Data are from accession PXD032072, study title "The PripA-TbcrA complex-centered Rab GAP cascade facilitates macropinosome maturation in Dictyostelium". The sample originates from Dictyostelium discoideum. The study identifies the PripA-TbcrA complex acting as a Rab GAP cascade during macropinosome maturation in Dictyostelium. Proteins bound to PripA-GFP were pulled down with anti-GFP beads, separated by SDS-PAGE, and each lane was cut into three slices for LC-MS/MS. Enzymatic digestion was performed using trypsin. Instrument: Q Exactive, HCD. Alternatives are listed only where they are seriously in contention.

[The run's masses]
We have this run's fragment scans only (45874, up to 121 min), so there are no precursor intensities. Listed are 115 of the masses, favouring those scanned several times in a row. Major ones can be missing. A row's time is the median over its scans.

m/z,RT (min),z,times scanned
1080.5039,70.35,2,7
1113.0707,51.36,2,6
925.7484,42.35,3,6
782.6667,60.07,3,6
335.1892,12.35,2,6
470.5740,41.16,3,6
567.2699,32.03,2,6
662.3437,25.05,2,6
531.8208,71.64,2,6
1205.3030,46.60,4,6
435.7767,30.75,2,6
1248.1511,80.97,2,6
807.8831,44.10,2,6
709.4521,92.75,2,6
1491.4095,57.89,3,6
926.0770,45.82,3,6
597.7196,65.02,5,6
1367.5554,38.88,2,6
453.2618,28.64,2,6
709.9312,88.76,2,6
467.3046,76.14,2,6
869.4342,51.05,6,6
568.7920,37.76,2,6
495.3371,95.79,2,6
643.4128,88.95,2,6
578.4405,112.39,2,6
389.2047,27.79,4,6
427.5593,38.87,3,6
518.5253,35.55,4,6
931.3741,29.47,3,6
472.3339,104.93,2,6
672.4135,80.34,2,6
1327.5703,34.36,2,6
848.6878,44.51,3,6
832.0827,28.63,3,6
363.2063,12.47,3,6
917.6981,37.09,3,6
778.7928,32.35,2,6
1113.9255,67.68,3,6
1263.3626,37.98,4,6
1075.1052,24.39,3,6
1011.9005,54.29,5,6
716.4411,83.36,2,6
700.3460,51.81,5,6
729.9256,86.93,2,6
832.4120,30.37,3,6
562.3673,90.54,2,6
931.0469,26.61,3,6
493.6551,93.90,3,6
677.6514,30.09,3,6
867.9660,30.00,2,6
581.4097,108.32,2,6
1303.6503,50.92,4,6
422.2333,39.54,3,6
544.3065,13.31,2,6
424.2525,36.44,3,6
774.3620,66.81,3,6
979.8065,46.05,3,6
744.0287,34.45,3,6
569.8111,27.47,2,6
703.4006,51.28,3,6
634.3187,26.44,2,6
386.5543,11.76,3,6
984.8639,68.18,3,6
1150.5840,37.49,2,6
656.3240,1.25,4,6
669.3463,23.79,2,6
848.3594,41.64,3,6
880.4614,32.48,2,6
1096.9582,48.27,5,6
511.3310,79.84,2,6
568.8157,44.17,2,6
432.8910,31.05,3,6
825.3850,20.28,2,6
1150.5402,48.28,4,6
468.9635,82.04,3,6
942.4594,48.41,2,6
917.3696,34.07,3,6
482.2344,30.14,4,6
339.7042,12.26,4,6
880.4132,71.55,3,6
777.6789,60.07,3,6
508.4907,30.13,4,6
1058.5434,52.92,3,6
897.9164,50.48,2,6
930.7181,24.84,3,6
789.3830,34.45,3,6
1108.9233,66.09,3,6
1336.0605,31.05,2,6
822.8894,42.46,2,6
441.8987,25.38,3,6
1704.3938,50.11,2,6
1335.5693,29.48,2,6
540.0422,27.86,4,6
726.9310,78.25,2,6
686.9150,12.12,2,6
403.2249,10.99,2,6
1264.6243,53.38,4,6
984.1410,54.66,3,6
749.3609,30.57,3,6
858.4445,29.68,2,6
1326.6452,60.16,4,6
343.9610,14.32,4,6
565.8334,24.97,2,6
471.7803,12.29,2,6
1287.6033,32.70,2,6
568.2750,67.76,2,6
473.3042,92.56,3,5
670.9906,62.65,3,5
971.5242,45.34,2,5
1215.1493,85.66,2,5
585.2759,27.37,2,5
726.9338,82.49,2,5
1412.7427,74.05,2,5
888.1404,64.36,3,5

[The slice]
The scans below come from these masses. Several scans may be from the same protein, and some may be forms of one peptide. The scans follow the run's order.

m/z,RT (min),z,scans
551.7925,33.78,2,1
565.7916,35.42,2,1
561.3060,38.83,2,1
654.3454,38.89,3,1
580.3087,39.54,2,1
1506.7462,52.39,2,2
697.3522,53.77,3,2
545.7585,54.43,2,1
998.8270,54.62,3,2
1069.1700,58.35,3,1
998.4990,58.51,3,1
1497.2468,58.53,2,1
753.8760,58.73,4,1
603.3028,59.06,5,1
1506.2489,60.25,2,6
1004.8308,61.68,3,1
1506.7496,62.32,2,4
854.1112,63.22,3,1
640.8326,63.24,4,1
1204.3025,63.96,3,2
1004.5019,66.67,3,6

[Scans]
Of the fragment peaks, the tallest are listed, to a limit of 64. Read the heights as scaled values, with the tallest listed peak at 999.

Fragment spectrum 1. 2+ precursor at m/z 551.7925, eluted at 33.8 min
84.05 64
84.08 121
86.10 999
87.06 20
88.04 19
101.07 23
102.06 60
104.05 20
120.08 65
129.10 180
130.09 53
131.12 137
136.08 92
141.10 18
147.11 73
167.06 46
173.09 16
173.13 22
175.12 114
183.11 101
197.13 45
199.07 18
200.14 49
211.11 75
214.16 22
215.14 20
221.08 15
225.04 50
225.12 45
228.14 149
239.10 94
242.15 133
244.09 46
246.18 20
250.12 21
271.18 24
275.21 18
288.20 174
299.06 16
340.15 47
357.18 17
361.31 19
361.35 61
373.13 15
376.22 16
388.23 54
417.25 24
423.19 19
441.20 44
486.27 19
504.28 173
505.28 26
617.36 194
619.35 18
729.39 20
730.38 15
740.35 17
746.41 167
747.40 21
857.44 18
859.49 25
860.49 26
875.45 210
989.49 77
Fragment matches: 175.12 -> y1 +R, 288.20 -> y2 +L, 417.25 -> y3 +E, 504.28 -> y4 +S, 617.36 -> y5 +L, 746.41 -> y6 +E, 875.45 -> y7 +E, 989.49 -> y8 +N, 228.14 -> b2 +LN, 357.18 -> b3 +E, 271.18 -> y2-NH3, 486.27 -> y4-H2O, 729.39 -> y6-NH3, 857.44 -> y7-H2O, 211.11 -> b2-NH3, 340.15 -> b3-NH3, 200.14 -> a2, 244.09 -> int(NE), 373.13 -> int(NEE), 84.05 -> immonium E-H2O, 86.10 -> immonium L/I, 87.06 -> immonium N, 102.06 -> immonium E
Best hit: LNEELSELR
Match confidence: confident
Other candidates: none close

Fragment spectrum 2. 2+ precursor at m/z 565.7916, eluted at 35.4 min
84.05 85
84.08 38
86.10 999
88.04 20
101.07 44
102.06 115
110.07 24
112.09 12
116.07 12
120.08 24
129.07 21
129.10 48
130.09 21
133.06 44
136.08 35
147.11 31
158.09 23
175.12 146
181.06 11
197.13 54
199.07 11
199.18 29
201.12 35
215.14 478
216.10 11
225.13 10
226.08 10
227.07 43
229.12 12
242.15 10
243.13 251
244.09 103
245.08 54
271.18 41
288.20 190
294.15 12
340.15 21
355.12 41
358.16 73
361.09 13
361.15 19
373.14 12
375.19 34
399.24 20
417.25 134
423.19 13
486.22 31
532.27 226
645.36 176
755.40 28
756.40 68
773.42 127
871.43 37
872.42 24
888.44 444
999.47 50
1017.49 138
Fragment matches: 175.12 -> y1 +R, 288.20 -> y2 +L, 417.25 -> y3 +E, 532.27 -> y4 +D, 645.36 -> y5 +I, 773.42 -> y6 +Q, 888.44 -> y7 +D, 1017.49 -> y8 +E, 243.13 -> b2 +LE, 358.16 -> b3 +D, 486.22 -> b4 +Q, 158.09 -> y1-NH3, 271.18 -> y2-NH3, 399.24 -> y3-H2O, 755.40 -> y6-H2O, 756.40 -> y6-NH3, 871.43 -> y7-NH3, 999.47 -> y8-H2O, 225.13 -> b2-H2O, 340.15 -> b3-H2O, 215.14 -> a2, 201.12 -> int(ID-CO), 216.10 -> int(DQ-CO), 227.07 -> int(ED-H2O), 229.12 -> int(ID), 242.15 -> int(QI), 244.09 -> int(DQ), 245.08 -> int(ED), 355.12 -> int(EDQ-H2O), 373.14 -> int(EDQ), 84.05 -> immonium E-H2O, 86.10 -> immonium L/I, 88.04 -> immonium D, 101.07 -> immonium Q, 102.06 -> immonium E, 112.09 -> immonium R-NH3
Best hit: LEDQIDELR
Match confidence: confident
Other candidates: none close

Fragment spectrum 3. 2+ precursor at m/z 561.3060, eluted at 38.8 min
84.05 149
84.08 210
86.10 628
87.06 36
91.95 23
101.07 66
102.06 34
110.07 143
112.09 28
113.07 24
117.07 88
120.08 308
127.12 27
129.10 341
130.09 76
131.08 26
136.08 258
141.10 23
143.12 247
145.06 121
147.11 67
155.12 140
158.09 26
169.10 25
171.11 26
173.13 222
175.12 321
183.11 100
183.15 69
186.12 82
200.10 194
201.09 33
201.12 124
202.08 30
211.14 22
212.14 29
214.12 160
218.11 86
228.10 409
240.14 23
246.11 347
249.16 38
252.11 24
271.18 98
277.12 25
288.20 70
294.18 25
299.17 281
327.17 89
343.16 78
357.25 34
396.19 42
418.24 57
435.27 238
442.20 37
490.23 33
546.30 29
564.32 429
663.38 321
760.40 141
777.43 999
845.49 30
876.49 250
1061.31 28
Fragment matches: 175.12 -> y1 +R, 288.20 -> y2 +I, 435.27 -> y3 +F, 564.32 -> y4 +E, 663.38 -> y5 +V, 777.43 -> y6 +N, 876.49 -> y7 +V, 145.06 -> b2 +SG, 246.11 -> b3 +T, 158.09 -> y1-NH3, 271.18 -> y2-NH3, 418.24 -> y3-NH3, 546.30 -> y4-H2O, 760.40 -> y6-NH3, 228.10 -> b3-H2O, 327.17 -> b4-H2O, 442.20 -> b5-NH3, 117.07 -> a2, 218.11 -> a3, 173.13 -> int(TV-CO), 183.11 -> int(TV-H2O), 186.12 -> int(VN-CO), 201.12 -> int(TV), 214.12 -> int(VN), 277.12 -> int(EF), 343.16 -> int(NVE), 490.23 -> int(NVEF), 84.05 -> immonium E-H2O, 86.10 -> immonium L/I, 87.06 -> immonium N, 102.06 -> immonium E, 112.09 -> immonium R-NH3, 120.08 -> immonium F
Best hit: SGTVNVEFIR
Match confidence: confident
Other candidates: none close

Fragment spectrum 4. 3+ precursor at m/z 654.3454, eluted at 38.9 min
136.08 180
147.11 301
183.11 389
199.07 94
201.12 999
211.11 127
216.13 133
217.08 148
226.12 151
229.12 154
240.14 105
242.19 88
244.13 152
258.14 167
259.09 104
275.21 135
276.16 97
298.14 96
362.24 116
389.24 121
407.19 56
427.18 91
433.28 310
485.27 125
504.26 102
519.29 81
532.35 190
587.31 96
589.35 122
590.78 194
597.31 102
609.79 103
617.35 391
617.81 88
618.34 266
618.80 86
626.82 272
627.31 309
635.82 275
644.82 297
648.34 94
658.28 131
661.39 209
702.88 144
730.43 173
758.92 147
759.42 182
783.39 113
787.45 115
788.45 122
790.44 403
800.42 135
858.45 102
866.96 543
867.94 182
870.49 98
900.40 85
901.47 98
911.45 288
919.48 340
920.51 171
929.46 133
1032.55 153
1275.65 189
Fragment matches: 147.11 -> y1 +K, 275.21 -> y2 +K, 362.24 -> y3 +S, 433.28 -> y4 +A, 532.35 -> y5 +V, 661.39 -> y6 +E, 790.44 -> y7 +E, 919.48 -> y8 +E, 1032.55 -> y9 +I, 1275.65 -> y11 +DQ, 758.92 -> y13++ +LK, 866.96 -> y15++ +SE, 229.12 -> b2 +EV, 929.46 -> b8, 901.47 -> y8-H2O, 858.45 -> y15-NH3++, 211.11 -> b2-H2O, 298.14 -> b3-H2O, 427.18 -> b4-H2O, 783.39 -> b7-H2O, 911.45 -> b8-H2O, 201.12 -> a2, 648.34 -> precursor-H2O+++, 199.07 -> int(SE-H2O), 216.13 -> int(SK), 217.08 -> int(SE), 240.14 -> int(VAS-H2O), 242.19 -> int(LK), 244.13 -> int(KD), 258.14 -> int(VAS), 259.09 -> int(EE), 485.27 -> int(LKDQ), 759.42 -> y13++ isotope
Best hit: EVSELKDQIEEEVASKK
Match confidence: confident
Other candidates: none close

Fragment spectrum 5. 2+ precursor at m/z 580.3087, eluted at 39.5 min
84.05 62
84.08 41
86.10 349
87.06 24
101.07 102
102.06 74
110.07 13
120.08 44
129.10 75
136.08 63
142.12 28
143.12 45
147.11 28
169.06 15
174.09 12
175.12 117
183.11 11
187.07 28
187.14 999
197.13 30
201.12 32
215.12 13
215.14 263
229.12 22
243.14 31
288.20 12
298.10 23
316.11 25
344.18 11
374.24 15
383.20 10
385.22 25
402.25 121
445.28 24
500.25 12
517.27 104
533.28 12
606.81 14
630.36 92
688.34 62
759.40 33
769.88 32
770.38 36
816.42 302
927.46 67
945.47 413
Fragment matches: 175.12 -> y1 +R, 288.20 -> y2 +L, 402.25 -> y3 +N, 517.27 -> y4 +D, 630.36 -> y5 +I, 759.40 -> y6 +E, 816.42 -> y7 +G, 945.47 -> y8 +E, 215.14 -> b2 +TL, 344.18 -> b3 +E, 385.22 -> y3-NH3, 500.25 -> y4-NH3, 927.46 -> y8-H2O, 197.13 -> b2-H2O, 383.20 -> b4-H2O, 187.14 -> a2, 169.06 -> int(EG-H2O), 187.07 -> int(EG), 201.12 -> int(ID-CO), 229.12 -> int(ID), 243.14 -> int(LE), 298.10 -> int(EGE-H2O), 316.11 -> int(EGE), 84.05 -> immonium E-H2O, 86.10 -> immonium L/I, 87.06 -> immonium N, 102.06 -> immonium E
Best hit: TLEGEIDNLR
Match confidence: confident
Other candidates: none close

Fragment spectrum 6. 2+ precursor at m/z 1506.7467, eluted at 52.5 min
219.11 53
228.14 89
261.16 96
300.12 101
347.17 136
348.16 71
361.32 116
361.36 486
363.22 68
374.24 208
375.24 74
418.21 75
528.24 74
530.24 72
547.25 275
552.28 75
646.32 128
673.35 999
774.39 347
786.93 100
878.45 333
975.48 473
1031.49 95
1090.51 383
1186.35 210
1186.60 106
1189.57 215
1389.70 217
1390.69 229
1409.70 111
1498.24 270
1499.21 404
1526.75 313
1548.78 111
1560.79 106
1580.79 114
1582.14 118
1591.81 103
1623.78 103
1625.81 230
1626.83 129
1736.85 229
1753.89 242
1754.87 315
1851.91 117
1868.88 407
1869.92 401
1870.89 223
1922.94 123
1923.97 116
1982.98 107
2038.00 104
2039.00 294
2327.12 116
Fragment matches: 261.16 -> y2 +NK, 374.24 -> y3 +L, 673.35 -> y6 +PSD, 975.48 -> y9 +SNT, 1090.51 -> y10 +D, 1189.57 -> y11 +V, 1389.70 -> y13 +SL, 1526.75 -> y14 +H, 1625.81 -> y15 +V, 1753.89 -> y16 +Q, 1868.88 -> y17 +N[Deamidated], 347.17 -> b3 +AQF, 418.21 -> b4 +A, 547.25 -> b5 +E, 646.32 -> b6 +V, 774.39 -> b7 +Q, 1031.49 -> b9 +EQ, 1623.78 -> b14, 1922.94 -> b17 +SLV, 2038.00 -> b18 +D, 1736.85 -> y16-NH3, 1498.24 -> precursor-NH3++, 219.11 -> int(FA), 228.14 -> int(VQ), 300.12 -> int(PSD), 348.16 -> int(FAE), 1390.69 -> y13 isotope
Best hit: AQFAEVQEQLN[Deamidated]QVHSLVDSNTPSDLNK
Match confidence: probable
Other candidates: AQFAEVQEQLNQ[Deamidated]VHSLVDSNTPSDLNK (unlikely)
The peaks do not settle the modification site.

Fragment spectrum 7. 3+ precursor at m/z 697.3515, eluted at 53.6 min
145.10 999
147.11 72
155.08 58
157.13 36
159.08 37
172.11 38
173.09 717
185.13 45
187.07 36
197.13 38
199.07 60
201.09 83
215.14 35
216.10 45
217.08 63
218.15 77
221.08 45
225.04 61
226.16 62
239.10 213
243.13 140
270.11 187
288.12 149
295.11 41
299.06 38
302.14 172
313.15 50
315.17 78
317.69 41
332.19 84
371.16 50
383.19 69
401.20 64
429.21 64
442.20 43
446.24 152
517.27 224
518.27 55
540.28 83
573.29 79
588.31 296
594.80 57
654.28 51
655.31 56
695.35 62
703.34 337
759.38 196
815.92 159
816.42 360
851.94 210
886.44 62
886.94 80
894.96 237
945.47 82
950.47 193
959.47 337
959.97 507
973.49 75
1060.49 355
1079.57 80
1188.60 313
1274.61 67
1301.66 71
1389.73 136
Fragment matches: 147.11 -> y1 +K, 218.15 -> y2 +A, 332.19 -> y3 +N, 446.24 -> y4 +N, 517.27 -> y5 +A, 588.31 -> y6 +A, 703.34 -> y7 +D, 816.42 -> y8 +I, 945.47 -> y9 +E, 1060.49 -> y10 +D, 1188.60 -> y11 +K, 594.80 -> y11++, 1301.66 -> y12 +L, 759.38 -> y14++ +ES, 815.92 -> y15++ +L, 894.96 -> y17++ +SA, 959.47 -> y18++ +E, 173.09 -> b2 +TA, 302.14 -> b3 +E, 573.29 -> b6 +SAL, 1274.61 -> b12, 315.17 -> y3-NH3, 429.21 -> y4-NH3, 886.44 -> y17-NH3++, 950.47 -> y18-H2O++, 155.08 -> b2-H2O, 371.16 -> b4-H2O, 442.20 -> b5-H2O, 145.10 -> a2, 157.13 -> int(AL-CO), 159.08 -> int(SA), 185.13 -> int(AL), 187.07 -> int(DA), 199.07 -> int(ES-H2O), 201.09 -> int(AE), 215.14 -> int(LE-CO), 217.08 -> int(ES), 243.13 -> int(LE), 270.11 -> int(AES-H2O), 288.12 -> int(AES), 401.20 -> int(ESAL), 886.94 -> y17-NH3++ isotope, 959.97 -> y18++ isotope
Best hit: TAESALESLKDEIDAANNAK
Match confidence: confident
Other candidates: none close

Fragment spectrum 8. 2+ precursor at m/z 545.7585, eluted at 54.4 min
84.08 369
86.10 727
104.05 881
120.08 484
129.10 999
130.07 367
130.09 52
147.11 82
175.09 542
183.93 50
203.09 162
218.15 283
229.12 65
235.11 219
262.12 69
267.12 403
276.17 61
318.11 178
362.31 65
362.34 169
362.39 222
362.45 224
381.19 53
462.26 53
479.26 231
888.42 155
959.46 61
Fragment matches: 218.15 -> y2 +KA, 479.26 -> y5 +GGF, 888.42 -> y8 +DFF, 959.46 -> y9 +A, 203.09 -> b2 +MA, 318.11 -> b3 +D, 175.09 -> a2, 262.12 -> int(FGG), 276.17 -> int(FK), 84.08 -> immonium K-NH3, 104.05 -> immonium M, 120.08 -> immonium F
Best hit: MADFFGGFKA
Match confidence: confident
Other candidates: none close

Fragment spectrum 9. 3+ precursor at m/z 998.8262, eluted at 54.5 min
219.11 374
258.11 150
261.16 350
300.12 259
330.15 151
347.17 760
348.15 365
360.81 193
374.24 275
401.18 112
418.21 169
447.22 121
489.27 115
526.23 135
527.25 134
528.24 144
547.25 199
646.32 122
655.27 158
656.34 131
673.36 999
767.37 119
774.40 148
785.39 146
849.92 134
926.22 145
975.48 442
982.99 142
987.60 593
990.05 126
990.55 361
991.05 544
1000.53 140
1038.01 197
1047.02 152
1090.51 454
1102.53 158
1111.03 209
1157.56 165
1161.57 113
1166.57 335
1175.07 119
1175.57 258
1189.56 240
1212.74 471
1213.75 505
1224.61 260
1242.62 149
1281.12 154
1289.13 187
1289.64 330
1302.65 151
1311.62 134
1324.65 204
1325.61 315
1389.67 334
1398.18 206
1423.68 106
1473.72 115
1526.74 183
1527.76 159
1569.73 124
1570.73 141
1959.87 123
Against scan 6, this peptide measures about 18.02 Da lighter. The peaks in common include that scan's y2, y3, y6, y9, y10, y11, y13 and y14.
Fragment matches: 261.16 -> y2 +NK, 374.24 -> y3 +L, 489.27 -> y4 +D, 673.36 -> y6 +PS, 774.40 -> y7 +T, 975.48 -> y9 +SN, 1090.51 -> y10 +D, 1189.56 -> y11 +V, 1302.65 -> y12 +L, 1389.67 -> y13 +S, 1526.74 -> y14 +H, 1175.07 -> y21++, 1224.61 -> y22++ +V, 1289.13 -> y23++ +E, 1324.65 -> y24++ +A, 1398.18 -> y25++ +F, 347.17 -> b3 +AQF, 418.21 -> b4 +A, 547.25 -> b5 +E, 646.32 -> b6 +V, 1111.03 -> b20++, 1161.57 -> b21++ +T, 1038.01 -> y19-NH3++, 1166.57 -> y21-NH3++, 330.15 -> b3-NH3, 401.18 -> b4-NH3, 1102.53 -> b20-NH3++, 219.11 -> int(FA), 258.11 -> int(QE), 300.12 -> int(PSD), 447.22 -> int(FAEV), 527.25 -> int(PSDLN), 1175.57 -> y21++ isotope, 1289.64 -> y23++ isotope
Best hit: AQFAEVQEQLN[Ammonia-loss]QVHSLVDSNTPSDLNK
Match confidence: possible
Other candidates: AQFAEVQEQLNQ[Ammonia-loss]VHSLVDSNTPSDLNK (unlikely)
The peaks do not settle the modification site.

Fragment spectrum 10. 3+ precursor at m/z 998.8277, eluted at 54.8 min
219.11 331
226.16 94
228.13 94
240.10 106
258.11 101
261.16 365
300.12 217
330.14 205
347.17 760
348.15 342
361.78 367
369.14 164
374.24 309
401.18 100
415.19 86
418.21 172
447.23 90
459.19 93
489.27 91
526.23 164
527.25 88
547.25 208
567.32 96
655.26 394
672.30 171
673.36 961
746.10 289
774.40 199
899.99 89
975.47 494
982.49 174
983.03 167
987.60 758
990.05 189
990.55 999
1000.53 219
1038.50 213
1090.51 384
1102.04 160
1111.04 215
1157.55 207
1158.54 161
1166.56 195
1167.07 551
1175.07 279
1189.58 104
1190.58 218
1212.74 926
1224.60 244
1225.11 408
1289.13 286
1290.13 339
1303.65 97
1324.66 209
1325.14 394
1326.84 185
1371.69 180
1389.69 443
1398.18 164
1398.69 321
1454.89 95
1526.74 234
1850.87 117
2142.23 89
Relative to scan 6, this peptide measures about 18.02 Da lighter. Recurring here: scan 6's y2, y3, y6, y9, y10, y11, y13 and y14. Moved by the same mass: scan 6's y17 to 1850.87.
Fragment matches: 261.16 -> y2 +NK, 374.24 -> y3 +L, 489.27 -> y4 +D, 673.36 -> y6 +PS, 774.40 -> y7 +T, 975.47 -> y9 +SN, 1090.51 -> y10 +D, 1189.58 -> y11 +V, 1389.69 -> y13 +SL, 1526.74 -> y14 +H, 1850.87 -> y17 +N[Ammonia-loss]QV, 982.49 -> y18++ +L, 1175.07 -> y21++ +QEQ, 1224.60 -> y22++ +V, 1289.13 -> y23++ +E, 1324.66 -> y24++ +A, 1398.18 -> y25++ +F, 347.17 -> b3 +AQF, 418.21 -> b4 +A, 547.25 -> b5 +E, 1111.04 -> b20++, 1371.69 -> y13-H2O, 1166.56 -> y21-NH3++, 330.14 -> b3-NH3, 401.18 -> b4-NH3, 1102.04 -> b20-H2O++, 219.11 -> int(FA), 228.13 -> int(VQ), 240.10 -> int(QE-H2O), 258.11 -> int(QE), 300.12 -> int(PSD), 447.23 -> int(FAEV), 527.25 -> int(PSDLN), 1225.11 -> y22++ isotope, 1398.69 -> y25++ isotope
Best hit: AQFAEVQEQLN[Ammonia-loss]QVHSLVDSNTPSDLNK
Match confidence: likely
Other candidates: AQFAEVQEQLNQ[Ammonia-loss]VHSLVDSNTPSDLNK (unlikely)
The peaks do not settle the modification site.

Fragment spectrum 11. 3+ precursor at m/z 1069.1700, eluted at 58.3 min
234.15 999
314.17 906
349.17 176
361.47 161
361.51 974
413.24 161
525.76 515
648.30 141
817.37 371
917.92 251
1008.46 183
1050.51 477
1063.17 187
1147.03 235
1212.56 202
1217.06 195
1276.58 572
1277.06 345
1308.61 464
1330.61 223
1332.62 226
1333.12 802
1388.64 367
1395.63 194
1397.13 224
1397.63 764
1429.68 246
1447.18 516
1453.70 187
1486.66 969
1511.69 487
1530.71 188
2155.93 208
Fragment matches: 234.15 -> y2 +SK, 349.17 -> y3 +D, 1050.51 -> y9, 525.76 -> y9++, 1147.03 -> y19++, 1332.62 -> y22++ +LEE, 1397.13 -> y23++ +E, 314.17 -> b3 +ALE, 413.24 -> b4 +V, 1486.66 -> b25++, 1276.58 -> y11-H2O, 1388.64 -> y23-NH3++, 1063.17 -> precursor-H2O+++
Best hit: ALEVELEEVRDQLEEEEDSRSELEDSK
Match confidence: probable
Other candidates: none close

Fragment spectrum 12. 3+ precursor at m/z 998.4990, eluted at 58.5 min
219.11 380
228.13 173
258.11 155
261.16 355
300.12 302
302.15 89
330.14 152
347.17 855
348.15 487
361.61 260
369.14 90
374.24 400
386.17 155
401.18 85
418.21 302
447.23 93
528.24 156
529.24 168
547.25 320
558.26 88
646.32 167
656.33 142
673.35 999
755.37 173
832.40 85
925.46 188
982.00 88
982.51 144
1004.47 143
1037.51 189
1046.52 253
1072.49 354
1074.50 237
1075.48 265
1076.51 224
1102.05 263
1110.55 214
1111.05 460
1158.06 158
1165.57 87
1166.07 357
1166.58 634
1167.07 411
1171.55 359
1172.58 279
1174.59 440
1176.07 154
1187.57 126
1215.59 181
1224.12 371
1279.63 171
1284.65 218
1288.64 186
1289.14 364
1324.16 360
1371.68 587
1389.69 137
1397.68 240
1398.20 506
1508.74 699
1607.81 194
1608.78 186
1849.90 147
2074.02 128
Relative to scan 6, this peptide measures about 19.00 Da lighter. The peaks in common include that scan's b3, b4, b5, b6, y2, y3 and y6. Moved by the same mass: that scan's y17 to 1849.90.
Fragment matches: 261.16 -> y2 +NK, 374.24 -> y3 +L, 673.35 -> y6 +PSD, 1072.49 -> y10, 1171.55 -> y11 +V, 1284.65 -> y12 +L, 1371.68 -> y13 +S, 1508.74 -> y14 +H, 1607.81 -> y15 +V, 1849.90 -> y17 +NQ, 925.46 -> y17++, 982.00 -> y18++ +L, 1174.59 -> y21++ +QEQ, 1224.12 -> y22++ +V, 1288.64 -> y23++ +E, 1324.16 -> y24++ +A, 1397.68 -> y25++ +F, 347.17 -> b3 +AQF, 418.21 -> b4 +A, 547.25 -> b5 +E, 646.32 -> b6 +V, 1110.55 -> b20++, 656.33 -> y6-NH3, 528.24 -> y10-NH3++, 2074.02 -> y19-NH3, 1037.51 -> y19-NH3++, 1165.57 -> y21-H2O++, 1166.07 -> y21-NH3++, 1215.59 -> y22-NH3++, 1279.63 -> y23-H2O++, 330.14 -> b3-NH3, 401.18 -> b4-NH3, 529.24 -> b5-H2O, 1102.05 -> b20-NH3++, 219.11 -> int(FA), 228.13 -> int(VQ), 258.11 -> int(QE), 300.12 -> int(PSD), 386.17 -> int(QEQ), 447.23 -> int(FAEV), 1111.05 -> b20++ isotope, 1289.14 -> y23++ isotope, 1398.20 -> y25++ isotope
Best hit: AQFAEVQEQLNQVHSLVD[Dehydrated]SNTPSDLNK
Match confidence: likely
Other candidates: AQFAEVQEQLNQVHSLVDS[Dehydrated]NTPSDLNK (unlikely)
The peaks do not settle the modification site.

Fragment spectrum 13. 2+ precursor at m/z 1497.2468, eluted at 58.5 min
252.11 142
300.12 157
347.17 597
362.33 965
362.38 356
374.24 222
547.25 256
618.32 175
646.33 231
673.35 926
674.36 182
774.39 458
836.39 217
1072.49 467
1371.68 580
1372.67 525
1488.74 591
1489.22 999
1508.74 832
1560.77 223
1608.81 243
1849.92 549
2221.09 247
Fragment matches: 374.24 -> y3 +LNK, 673.35 -> y6 +PSD, 1072.49 -> y10, 1371.68 -> y13 +SLV, 1508.74 -> y14 +H, 1849.92 -> y17 +NQV, 347.17 -> b3 +AQF, 547.25 -> b5 +AE, 646.33 -> b6 +V, 774.39 -> b7 +Q, 1488.74 -> precursor-NH3++, 300.12 -> int(PSD)
Best hit: AQFAEVQEQLNQVHSLVD[Dehydrated]SNTPSDLNK
Match confidence: unlikely
Other candidates: none close

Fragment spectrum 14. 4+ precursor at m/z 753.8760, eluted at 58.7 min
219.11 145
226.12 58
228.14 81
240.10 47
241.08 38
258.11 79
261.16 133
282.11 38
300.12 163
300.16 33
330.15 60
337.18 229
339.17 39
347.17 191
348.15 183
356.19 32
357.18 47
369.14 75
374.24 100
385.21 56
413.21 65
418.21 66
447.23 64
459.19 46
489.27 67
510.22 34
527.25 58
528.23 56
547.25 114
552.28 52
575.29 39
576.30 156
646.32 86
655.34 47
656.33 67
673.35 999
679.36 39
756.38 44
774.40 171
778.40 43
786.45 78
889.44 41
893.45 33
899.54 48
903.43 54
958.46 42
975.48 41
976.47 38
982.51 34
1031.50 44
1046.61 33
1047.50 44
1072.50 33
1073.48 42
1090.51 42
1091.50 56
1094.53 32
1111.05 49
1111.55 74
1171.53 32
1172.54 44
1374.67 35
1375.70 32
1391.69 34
Fragment matches: 261.16 -> y2 +NK, 374.24 -> y3 +L, 489.27 -> y4 +D, 576.30 -> y5 +S, 673.35 -> y6 +P, 337.18 -> y6++, 774.40 -> y7 +T, 975.48 -> y9 +SN, 1090.51 -> y10 +D, 347.17 -> b3 +AQF, 418.21 -> b4 +A, 547.25 -> b5 +E, 646.32 -> b6 +V, 903.43 -> b8 +QE, 655.34 -> y6-H2O, 656.33 -> y6-NH3, 1072.50 -> y10-H2O, 1073.48 -> y10-NH3, 1172.54 -> y11-NH3, 330.15 -> b3-NH3, 219.11 -> int(FA), 228.14 -> int(VQ), 240.10 -> int(QE-H2O), 258.11 -> int(QE), 282.11 -> int(PSD-H2O), 300.12 -> int(PSD), 300.16 -> int(AEV), 339.17 -> int(EVQ-H2O), 348.15 -> int(FAE), 356.19 -> int(QLN), 357.18 -> int(EVQ), 413.21 -> int(PSDL), 447.23 -> int(FAEV), 527.25 -> int(PSDLN), 1091.50 -> y10 isotope
Best hit: AQFAEVQEQLNQVHSLVDSNTPSDLNK with an M+1 precursor
Match confidence: unlikely
Other candidates: AQFAEVQEQLN[Deamidated]QVHSLVDSNTPSDLNK (unlikely); AQFAEVQEQLNQVHSLVDSN[Deamidated]TPSDLNK (unlikely); AQFAEVQEQLNQ[Deamidated]VHSLVDSNTPSDLNK (unlikely)

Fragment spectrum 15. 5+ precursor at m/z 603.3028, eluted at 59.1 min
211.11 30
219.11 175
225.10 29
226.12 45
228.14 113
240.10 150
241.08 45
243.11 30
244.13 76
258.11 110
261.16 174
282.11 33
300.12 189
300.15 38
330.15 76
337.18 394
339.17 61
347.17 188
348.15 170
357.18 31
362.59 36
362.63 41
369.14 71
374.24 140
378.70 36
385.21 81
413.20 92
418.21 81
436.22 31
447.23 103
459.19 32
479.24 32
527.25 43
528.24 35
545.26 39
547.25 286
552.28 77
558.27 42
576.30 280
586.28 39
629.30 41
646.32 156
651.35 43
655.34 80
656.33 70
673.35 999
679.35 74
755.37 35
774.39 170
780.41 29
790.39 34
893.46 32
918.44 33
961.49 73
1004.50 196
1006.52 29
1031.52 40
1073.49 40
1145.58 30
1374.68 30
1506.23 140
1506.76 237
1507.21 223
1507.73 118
Fragment matches: 261.16 -> y2 +NK, 374.24 -> y3 +L, 576.30 -> y5 +SD, 673.35 -> y6 +P, 337.18 -> y6++, 774.39 -> y7 +T, 347.17 -> b3 +AQF, 418.21 -> b4 +A, 547.25 -> b5 +E, 646.32 -> b6 +V, 961.49 -> b17++, 244.13 -> y2-NH3, 655.34 -> y6-H2O, 656.33 -> y6-NH3, 378.70 -> y7-H2O++, 479.24 -> y9-H2O++, 1073.49 -> y10-NH3, 586.28 -> y11-H2O++, 755.37 -> y14-NH3++, 330.15 -> b3-NH3, 629.30 -> b6-NH3, 1004.50 -> precursor+++, 219.11 -> int(FA), 225.10 -> int(HS), 228.14 -> int(VQ), 240.10 -> int(QE-H2O), 243.11 -> int(NQ), 258.11 -> int(QE), 282.11 -> int(PSD-H2O), 300.12 -> int(PSD), 300.15 -> int(AEV), 339.17 -> int(EVQ-H2O), 348.15 -> int(FAE), 357.18 -> int(EVQ), 413.20 -> int(PSDL), 447.23 -> int(FAEV), 527.25 -> int(PSDLN)
Best hit: AQFAEVQEQLNQVHSLVDSNTPSDLNK with an M+1 precursor
Match confidence: possible
Other candidates: AQFAEVQEQLNQVHSLVDSN[Deamidated]TPSDLNK (unlikely); AQFAEVQEQLN[Deamidated]QVHSLVDSNTPSDLNK (unlikely)
A deamidated peptide is hard to tell from a heavier isotope of the unmodified one.

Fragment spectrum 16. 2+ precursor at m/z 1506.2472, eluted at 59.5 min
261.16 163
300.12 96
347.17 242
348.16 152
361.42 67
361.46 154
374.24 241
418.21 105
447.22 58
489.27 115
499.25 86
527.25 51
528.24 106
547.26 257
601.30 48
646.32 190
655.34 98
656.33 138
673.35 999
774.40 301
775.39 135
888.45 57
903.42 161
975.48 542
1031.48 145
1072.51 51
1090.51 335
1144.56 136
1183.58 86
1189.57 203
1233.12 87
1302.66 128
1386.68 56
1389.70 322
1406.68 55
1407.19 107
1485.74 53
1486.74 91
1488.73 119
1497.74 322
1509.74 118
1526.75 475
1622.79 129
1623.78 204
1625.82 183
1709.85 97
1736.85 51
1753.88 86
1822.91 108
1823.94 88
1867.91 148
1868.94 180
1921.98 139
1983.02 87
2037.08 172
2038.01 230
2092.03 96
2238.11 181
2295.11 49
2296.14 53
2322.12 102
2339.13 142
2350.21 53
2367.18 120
Relative to scan 6, this peptide measures about 1.00 Da lighter. Recurring here: scan 6's y6, y9, y10, y11, y13, y14, y15 and y16. Moved by the same mass: scan 6's b14 to 1622.79, b17 to 1921.98, y17 to 1867.91.
Fragment matches: 261.16 -> y2 +NK, 374.24 -> y3 +L, 489.27 -> y4 +D, 673.35 -> y6 +PS, 774.40 -> y7 +T, 888.45 -> y8 +N, 975.48 -> y9 +S, 1090.51 -> y10 +D, 1189.57 -> y11 +V, 1302.66 -> y12 +L, 1389.70 -> y13 +S, 1526.75 -> y14 +H, 1625.82 -> y15 +V, 1753.88 -> y16 +Q, 1867.91 -> y17 +N, 1183.58 -> y21++, 1233.12 -> y22++ +V, 1406.68 -> y25++ +FAE, 347.17 -> b3 +AQF, 418.21 -> b4 +A, 547.26 -> b5 +E, 646.32 -> b6 +V, 903.42 -> b8 +QE, 1031.48 -> b9 +Q, 1144.56 -> b10 +L, 1386.68 -> b12 +NQ, 1485.74 -> b13 +V, 1622.79 -> b14 +H, 1709.85 -> b15 +S, 1822.91 -> b16 +L, 1921.98 -> b17 +V, 2238.11 -> b20 +DSN, 2339.13 -> b21 +T, 655.34 -> y6-H2O, 656.33 -> y6-NH3, 1072.51 -> y10-H2O, 1509.74 -> y14-NH3, 1736.85 -> y16-NH3, 2092.03 -> y19-NH3, 2322.12 -> b21-NH3, 1497.74 -> precursor-NH3++, 300.12 -> int(PSD), 348.16 -> int(FAE), 447.22 -> int(FAEV), 499.25 -> int(QEQL), 527.25 -> int(PSDLN), 1407.19 -> y25++ isotope, 1486.74 -> b13 isotope
Best hit: AQFAEVQEQLNQVHSLVDSNTPSDLNK
Match confidence: confident
Other candidates: none close

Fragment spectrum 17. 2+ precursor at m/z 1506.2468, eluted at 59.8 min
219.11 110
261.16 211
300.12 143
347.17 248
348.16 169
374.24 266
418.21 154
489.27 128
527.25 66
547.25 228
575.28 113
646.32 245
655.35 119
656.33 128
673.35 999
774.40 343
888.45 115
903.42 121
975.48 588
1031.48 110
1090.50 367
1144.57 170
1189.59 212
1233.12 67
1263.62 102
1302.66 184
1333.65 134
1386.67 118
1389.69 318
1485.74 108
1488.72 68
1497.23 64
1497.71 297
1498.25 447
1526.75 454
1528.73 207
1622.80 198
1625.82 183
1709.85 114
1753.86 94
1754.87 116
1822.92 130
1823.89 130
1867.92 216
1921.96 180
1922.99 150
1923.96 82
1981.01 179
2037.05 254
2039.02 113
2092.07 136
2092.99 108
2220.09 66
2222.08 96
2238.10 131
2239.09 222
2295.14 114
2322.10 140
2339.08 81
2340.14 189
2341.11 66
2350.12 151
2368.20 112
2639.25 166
Same precursor as scan 16 and at about the same time. Shared peaks include scan 16's y11, y12, y13, y14, y15, y16, y17 and y22++.
Fragment matches: 261.16 -> y2 +NK, 374.24 -> y3 +L, 489.27 -> y4 +D, 673.35 -> y6 +PS, 774.40 -> y7 +T, 888.45 -> y8 +N, 975.48 -> y9 +S, 1090.50 -> y10 +D, 1189.59 -> y11 +V, 1302.66 -> y12 +L, 1389.69 -> y13 +S, 1526.75 -> y14 +H, 1625.82 -> y15 +V, 1753.86 -> y16 +Q, 1867.92 -> y17 +N, 1981.01 -> y18 +L, 1233.12 -> y22++, 347.17 -> b3 +AQF, 418.21 -> b4 +A, 547.25 -> b5 +E, 646.32 -> b6 +V, 903.42 -> b8 +QE, 1031.48 -> b9 +Q, 1144.57 -> b10 +L, 1386.67 -> b12 +NQ, 1485.74 -> b13 +V, 1622.80 -> b14 +H, 1709.85 -> b15 +S, 1822.92 -> b16 +L, 1921.96 -> b17 +V, 2238.10 -> b20 +DSN, 655.35 -> y6-H2O, 656.33 -> y6-NH3, 2220.09 -> b20-H2O, 2322.10 -> b21-NH3, 1497.23 -> precursor-H2O++, 1497.71 -> precursor-NH3++, 219.11 -> int(FA), 300.12 -> int(PSD), 348.16 -> int(FAE), 527.25 -> int(PSDLN), 1754.87 -> y16 isotope
Best hit: AQFAEVQEQLNQVHSLVDSNTPSDLNK
Match confidence: confident
Other candidates: none close

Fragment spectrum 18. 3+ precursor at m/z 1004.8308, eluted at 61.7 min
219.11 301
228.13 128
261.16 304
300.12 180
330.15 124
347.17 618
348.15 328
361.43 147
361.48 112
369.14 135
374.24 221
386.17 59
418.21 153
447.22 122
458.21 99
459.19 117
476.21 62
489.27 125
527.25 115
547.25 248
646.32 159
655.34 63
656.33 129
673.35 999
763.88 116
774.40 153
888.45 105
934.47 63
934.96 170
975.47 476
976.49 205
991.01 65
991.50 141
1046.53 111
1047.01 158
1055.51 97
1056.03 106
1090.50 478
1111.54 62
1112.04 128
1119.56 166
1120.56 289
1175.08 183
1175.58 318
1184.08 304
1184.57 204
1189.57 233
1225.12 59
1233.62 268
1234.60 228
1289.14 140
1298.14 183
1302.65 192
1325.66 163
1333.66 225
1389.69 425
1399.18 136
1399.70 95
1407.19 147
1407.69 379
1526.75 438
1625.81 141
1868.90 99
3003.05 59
Same neutral mass as scan 6, at another charge, but 9 min later. Shared peaks include that scan's y6, y9, y10, y11, y13, y14, y15 and y17.
Fragment matches: 261.16 -> y2 +NK, 374.24 -> y3 +L, 489.27 -> y4 +D, 673.35 -> y6 +PS, 774.40 -> y7 +T, 888.45 -> y8 +N, 975.47 -> y9 +S, 1090.50 -> y10 +D, 1189.57 -> y11 +V, 1302.65 -> y12 +L, 1389.69 -> y13 +S, 1526.75 -> y14 +H, 763.88 -> y14++, 1625.81 -> y15 +V, 1868.90 -> y17 +N[Deamidated]Q, 934.96 -> y17++, 991.50 -> y18++ +L, 1055.51 -> y19++ +Q, 1184.08 -> y21++ +QE, 1233.62 -> y22++ +V, 1298.14 -> y23++ +E, 1333.66 -> y24++ +A, 1407.19 -> y25++ +F, 347.17 -> b3 +AQF, 418.21 -> b4 +A, 547.25 -> b5 +E, 646.32 -> b6 +V, 655.34 -> y6-H2O, 656.33 -> y6-NH3, 1046.53 -> y19-H2O++, 1047.01 -> y19-NH3++, 1175.08 -> y21-H2O++, 1175.58 -> y21-NH3++, 1289.14 -> y23-H2O++, 330.15 -> b3-NH3, 1111.54 -> b20-NH3++, 219.11 -> int(FA), 228.13 -> int(VQ), 300.12 -> int(PSD), 348.15 -> int(FAE), 386.17 -> int(QEQ), 447.22 -> int(FAEV), 476.21 -> int(QFAE), 527.25 -> int(PSDLN), 1112.04 -> b20-NH3++ isotope, 1407.69 -> y25++ isotope
Best hit: AQFAEVQEQLN[Deamidated]QVHSLVDSNTPSDLNK
Match confidence: likely
Other candidates: AQFAEVQ[Deamidated]EQLNQVHSLVDSNTPSDLNK (unlikely); AQFAEVQEQLNQ[Deamidated]VHSLVDSNTPSDLNK (unlikely)
The peaks do not settle the modification site.

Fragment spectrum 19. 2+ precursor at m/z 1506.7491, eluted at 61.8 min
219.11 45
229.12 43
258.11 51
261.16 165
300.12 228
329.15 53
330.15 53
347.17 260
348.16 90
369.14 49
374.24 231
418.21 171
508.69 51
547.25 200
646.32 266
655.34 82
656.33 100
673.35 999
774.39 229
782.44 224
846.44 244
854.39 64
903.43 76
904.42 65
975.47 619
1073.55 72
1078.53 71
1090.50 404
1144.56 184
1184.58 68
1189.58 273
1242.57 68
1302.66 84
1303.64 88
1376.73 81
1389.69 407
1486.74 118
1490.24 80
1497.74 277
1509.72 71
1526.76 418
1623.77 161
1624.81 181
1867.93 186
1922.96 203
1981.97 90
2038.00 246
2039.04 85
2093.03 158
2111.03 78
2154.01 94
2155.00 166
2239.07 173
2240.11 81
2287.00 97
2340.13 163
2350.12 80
The same precursor as scan 6, but 9 min later. The peaks in common include that scan's y2, y3, y6, y9, y10, y11, y13 and y14.
Fragment matches: 261.16 -> y2 +NK, 374.24 -> y3 +L, 673.35 -> y6 +PSD, 975.47 -> y9 +SNT, 1090.50 -> y10 +D, 1189.58 -> y11 +V, 1302.66 -> y12 +L, 1389.69 -> y13 +S, 1526.76 -> y14 +H, 1981.97 -> y18, 347.17 -> b3 +AQF, 418.21 -> b4 +A, 547.25 -> b5 +E, 646.32 -> b6 +V, 774.39 -> b7 +Q, 903.43 -> b8 +E, 1144.56 -> b10 +QL, 1486.74 -> b13 +N[Deamidated]QV, 1623.77 -> b14 +H, 1922.96 -> b17 +SLV, 2038.00 -> b18 +D, 2239.07 -> b20 +SN, 2340.13 -> b21 +T, 655.34 -> y6-H2O, 656.33 -> y6-NH3, 1509.72 -> y14-NH3, 2093.03 -> y19-NH3, 2350.12 -> y21-NH3, 330.15 -> b3-NH3, 1242.57 -> b11-NH3, 1497.74 -> precursor-H2O++, 219.11 -> int(FA), 229.12 -> int(EV), 258.11 -> int(QE), 300.12 -> int(PSD), 348.16 -> int(FAE)
Best hit: AQFAEVQEQLN[Deamidated]QVHSLVDSNTPSDLNK
Match confidence: likely
Other candidates: AQFAEVQEQ[Deamidated]LNQVHSLVDSNTPSDLNK (unlikely)
The peaks do not settle the modification site.

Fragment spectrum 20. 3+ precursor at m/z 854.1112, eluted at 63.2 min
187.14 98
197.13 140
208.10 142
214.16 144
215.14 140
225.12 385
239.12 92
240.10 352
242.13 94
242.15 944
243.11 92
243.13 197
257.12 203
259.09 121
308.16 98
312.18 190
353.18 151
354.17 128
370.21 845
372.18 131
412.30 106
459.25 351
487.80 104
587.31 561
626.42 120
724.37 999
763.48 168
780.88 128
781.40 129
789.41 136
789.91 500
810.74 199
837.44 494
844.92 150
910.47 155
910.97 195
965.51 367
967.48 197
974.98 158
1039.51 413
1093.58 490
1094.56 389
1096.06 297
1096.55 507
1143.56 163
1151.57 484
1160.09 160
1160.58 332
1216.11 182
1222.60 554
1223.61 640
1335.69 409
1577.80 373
Fragment matches: 312.18 -> y2 +HR, 459.25 -> y3 +F, 587.31 -> y4 +Q, 724.37 -> y5 +H, 837.44 -> y6 +L, 965.51 -> y7 +Q, 1093.58 -> y8 +Q, 1222.60 -> y9 +E, 1335.69 -> y10 +L, 1577.80 -> y12 +NQ, 789.41 -> y12++, 910.47 -> y14++ +LE, 974.98 -> y15++ +E, 1039.51 -> y16++ +E, 1096.06 -> y17++ +I, 1160.09 -> y18++ +Q, 242.15 -> b2 +IQ, 370.21 -> b3 +Q, 354.17 -> y5-NH3++, 780.88 -> y12-NH3++, 844.92 -> y13-H2O++, 1151.57 -> y18-NH3++, 225.12 -> b2-NH3, 353.18 -> b3-NH3, 214.16 -> a2, 215.14 -> int(IE-CO), 243.11 -> int(NQ), 243.13 -> int(IE), 257.12 -> int(QQ), 259.09 -> int(EE), 372.18 -> int(IEE), 910.97 -> y14++ isotope, 1096.55 -> y17++ isotope, 1160.58 -> y18++ isotope, 1223.61 -> y9 isotope
Best hit: IQQIEELENQLEQQLHQFHR
Match confidence: likely
Other candidates: none close

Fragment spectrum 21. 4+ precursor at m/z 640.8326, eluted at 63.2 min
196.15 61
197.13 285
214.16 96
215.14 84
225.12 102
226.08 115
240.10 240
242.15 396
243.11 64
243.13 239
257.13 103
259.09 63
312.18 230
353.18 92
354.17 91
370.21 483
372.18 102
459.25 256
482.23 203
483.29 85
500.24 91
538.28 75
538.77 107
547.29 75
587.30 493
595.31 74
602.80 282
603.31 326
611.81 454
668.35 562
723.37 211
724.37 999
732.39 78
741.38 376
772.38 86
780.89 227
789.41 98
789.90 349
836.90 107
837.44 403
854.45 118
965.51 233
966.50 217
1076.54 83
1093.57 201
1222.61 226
Fragment matches: 312.18 -> y2 +HR, 459.25 -> y3 +F, 587.30 -> y4 +Q, 724.37 -> y5 +H, 837.44 -> y6 +L, 965.51 -> y7 +Q, 1093.57 -> y8 +Q, 547.29 -> y8++, 1222.61 -> y9 +E, 611.81 -> y9++, 668.35 -> y10++ +L, 732.39 -> y11++ +Q, 789.41 -> y12++ +N, 242.15 -> b2 +IQ, 370.21 -> b3 +Q, 483.29 -> b4 +I, 741.38 -> b6 +EE, 354.17 -> y5-NH3++, 1076.54 -> y8-NH3, 538.77 -> y8-NH3++, 602.80 -> y9-H2O++, 780.89 -> y12-NH3++, 225.12 -> b2-NH3, 353.18 -> b3-NH3, 595.31 -> b5-NH3, 723.37 -> b6-H2O, 214.16 -> a2, 215.14 -> int(IE-CO), 243.11 -> int(NQ), 243.13 -> int(IE), 257.13 -> int(QQ), 259.09 -> int(EE), 372.18 -> int(IEE), 500.24 -> int(QIEE), 603.31 -> y9-H2O++ isotope
Best hit: IQQIEELENQLEQQLHQFHR
Match confidence: likely
Other candidates: none close

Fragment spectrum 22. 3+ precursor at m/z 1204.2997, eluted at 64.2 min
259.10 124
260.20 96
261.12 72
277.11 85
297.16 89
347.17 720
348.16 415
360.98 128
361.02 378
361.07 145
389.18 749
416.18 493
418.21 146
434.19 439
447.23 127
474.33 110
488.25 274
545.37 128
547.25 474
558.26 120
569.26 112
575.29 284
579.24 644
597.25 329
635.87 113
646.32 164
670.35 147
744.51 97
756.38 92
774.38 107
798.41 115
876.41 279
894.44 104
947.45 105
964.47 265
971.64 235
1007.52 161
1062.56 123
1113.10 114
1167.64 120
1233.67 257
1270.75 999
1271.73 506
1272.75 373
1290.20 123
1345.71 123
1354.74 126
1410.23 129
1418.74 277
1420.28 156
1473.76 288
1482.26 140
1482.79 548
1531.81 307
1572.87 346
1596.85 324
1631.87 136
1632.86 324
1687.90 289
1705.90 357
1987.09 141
Fragment matches: 260.20 -> y2 +LK, 474.33 -> y4 +TI, 545.37 -> y5 +A, 744.51 -> y7 +KA, 971.64 -> y9 +LN, 1270.75 -> y12 +PSD, 635.87 -> y12++, 1572.87 -> y15 +SNT, 1687.90 -> y16 +D, 1987.09 -> y19 +SLV, 1062.56 -> y20++ +H, 1233.67 -> y23++ +N[Deamidated]QV, 1290.20 -> y24++ +L, 1418.74 -> y26++ +EQ, 1482.79 -> y27++ +Q, 1596.85 -> y29++ +EV, 1705.90 -> y31++ +FA, 347.17 -> b3 +AQF, 418.21 -> b4 +A, 547.25 -> b5 +E, 646.32 -> b6 +V, 774.38 -> b7 +Q, 1354.74 -> y13-NH3, 1167.64 -> y22-NH3++, 1345.71 -> y25-NH3++, 1410.23 -> y26-NH3++, 1473.76 -> y27-H2O++, 756.38 -> b7-H2O, 348.16 -> int(FAE), 416.18 -> int(VDSN), 447.23 -> int(FAEV)
Best hit: AQFAEVQEQLN[Deamidated]QVHSLVDSNTPSDLNKAATILK with an M+1 precursor
Match confidence: likely
Other candidates: AQFAEVQEQLNQ[Deamidated]VHSLVDSNTPSDLNKAATILK with an M+1 precursor (unlikely)

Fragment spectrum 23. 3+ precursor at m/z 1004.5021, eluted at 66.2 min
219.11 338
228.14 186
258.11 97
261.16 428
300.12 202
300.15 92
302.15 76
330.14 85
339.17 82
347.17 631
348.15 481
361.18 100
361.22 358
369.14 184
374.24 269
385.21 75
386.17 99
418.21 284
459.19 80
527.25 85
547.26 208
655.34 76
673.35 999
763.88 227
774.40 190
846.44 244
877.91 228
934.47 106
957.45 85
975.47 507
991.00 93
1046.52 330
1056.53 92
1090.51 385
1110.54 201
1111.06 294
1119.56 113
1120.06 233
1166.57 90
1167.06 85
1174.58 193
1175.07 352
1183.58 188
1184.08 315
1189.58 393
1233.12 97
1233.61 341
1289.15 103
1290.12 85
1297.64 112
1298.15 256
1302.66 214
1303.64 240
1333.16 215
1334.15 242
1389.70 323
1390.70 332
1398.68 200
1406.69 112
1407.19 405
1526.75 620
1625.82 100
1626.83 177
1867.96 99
The same neutral mass as scan 16, in a different charge state, but 7 min later. Shared peaks include that scan's y11, y12, y13, y14, y15, y21++, y22++ and y25++.
Fragment matches: 261.16 -> y2 +NK, 374.24 -> y3 +L, 673.35 -> y6 +PSD, 774.40 -> y7 +T, 975.47 -> y9 +SN, 1090.51 -> y10 +D, 1189.58 -> y11 +V, 1302.66 -> y12 +L, 1389.70 -> y13 +S, 1526.75 -> y14 +H, 763.88 -> y14++, 1625.82 -> y15 +V, 934.47 -> y17++ +NQ, 991.00 -> y18++ +L, 1183.58 -> y21++ +QEQ, 1233.12 -> y22++ +V, 1297.64 -> y23++ +E, 1333.16 -> y24++ +A, 1406.69 -> y25++ +F, 347.17 -> b3 +AQF, 418.21 -> b4 +A, 547.26 -> b5 +E, 1119.56 -> b20++, 655.34 -> y6-H2O, 957.45 -> y9-H2O, 1046.52 -> y19-NH3++, 1111.06 -> y20-NH3++, 1174.58 -> y21-H2O++, 1175.07 -> y21-NH3++, 1289.15 -> y23-NH3++, 330.14 -> b3-NH3, 1110.54 -> b20-H2O++, 219.11 -> int(FA), 228.14 -> int(VQ), 258.11 -> int(QE), 300.12 -> int(PSD), 386.17 -> int(QEQ), 527.25 -> int(PSDLN), 1120.06 -> b20++ isotope, 1184.08 -> y21++ isotope, 1298.15 -> y23++ isotope, 1390.70 -> y13 isotope, 1626.83 -> y15 isotope
Best hit: AQFAEVQEQLNQVHSLVDSNTPSDLNK
Match confidence: confident
Other candidates: none close

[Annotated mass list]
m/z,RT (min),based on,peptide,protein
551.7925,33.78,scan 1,LNEELSELR,mhcA
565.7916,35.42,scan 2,LEDQIDELR,mhcA
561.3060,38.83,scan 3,SGTVNVEFIR,mhcA
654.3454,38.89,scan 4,EVSELKDQIEEEVASKK,mhcA
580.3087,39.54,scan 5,TLEGEIDNLR,mhcA
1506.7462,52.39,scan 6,AQFAEVQEQLN[Deamidated]QVHSLVDSNTPSDLNK (site uncertain),DDB_G0275795
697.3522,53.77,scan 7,TAESALESLKDEIDAANNAK,mhcA
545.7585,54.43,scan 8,MADFFGGFKA,mhcA
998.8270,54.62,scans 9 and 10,AQFAEVQEQLN[Ammonia-loss]QVHSLVDSNTPSDLNK (uncertain),"DDB_G0275795, if the peptide is right"
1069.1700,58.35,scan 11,ALEVELEEVRDQLEEEEDSRSELEDSK,mhcA
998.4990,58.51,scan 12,AQFAEVQEQLNQVHSLVD[Dehydrated]SNTPSDLNK (site uncertain),DDB_G0275795
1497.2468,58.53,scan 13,AQFAEVQEQLNQVHSLVD[Dehydrated]SNTPSDLNK (only a guess),"DDB_G0275795, if the peptide is right"
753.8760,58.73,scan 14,AQFAEVQEQLNQVHSLVDSNTPSDLNK with an M+1 precursor (only a guess),"DDB_G0275795, if the peptide is right"
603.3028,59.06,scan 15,AQFAEVQEQLNQVHSLVDSNTPSDLNK with an M+1 precursor (uncertain),DDB_G0275795
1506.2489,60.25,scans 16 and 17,AQFAEVQEQLNQVHSLVDSNTPSDLNK,DDB_G0275795
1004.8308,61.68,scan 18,AQFAEVQEQLN[Deamidated]QVHSLVDSNTPSDLNK (site uncertain),DDB_G0275795
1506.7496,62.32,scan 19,AQFAEVQEQLN[Deamidated]QVHSLVDSNTPSDLNK (site uncertain),DDB_G0275795
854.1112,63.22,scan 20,IQQIEELENQLEQQLHQFHR (uncertain),-
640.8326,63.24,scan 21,IQQIEELENQLEQQLHQFHR (uncertain),-
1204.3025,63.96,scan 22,AQFAEVQEQLN[Deamidated]QVHSLVDSNTPSDLNKAATILK with an M+1 precursor (uncertain),DDB_G0275795
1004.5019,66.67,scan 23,AQFAEVQEQLNQVHSLVDSNTPSDLNK,DDB_G0275795

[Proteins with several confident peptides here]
- Scans 1, 2, 3, 4, 5, 7, 8 and 11: 8 peptides of Myosin-2 heavy chain (mhcA, P08799). These scans cover residues 1319-1335, 1456-1464, 1483-1502, 1527-1536, 1703-1729, 1844-1852, 1871-1880 and 2107-2116 of its 2116 residues.
- Scans 6, 12, 15, 16, 17, 18, 19, 22 and 23: 2 peptides of PH domain-containing protein DDB_G0275795 (DDB_G0275795, Q1ZXL0). These scans cover residues 6-38 of its 808 residues. Scans 9, 10, 13 and 14 may belong here too.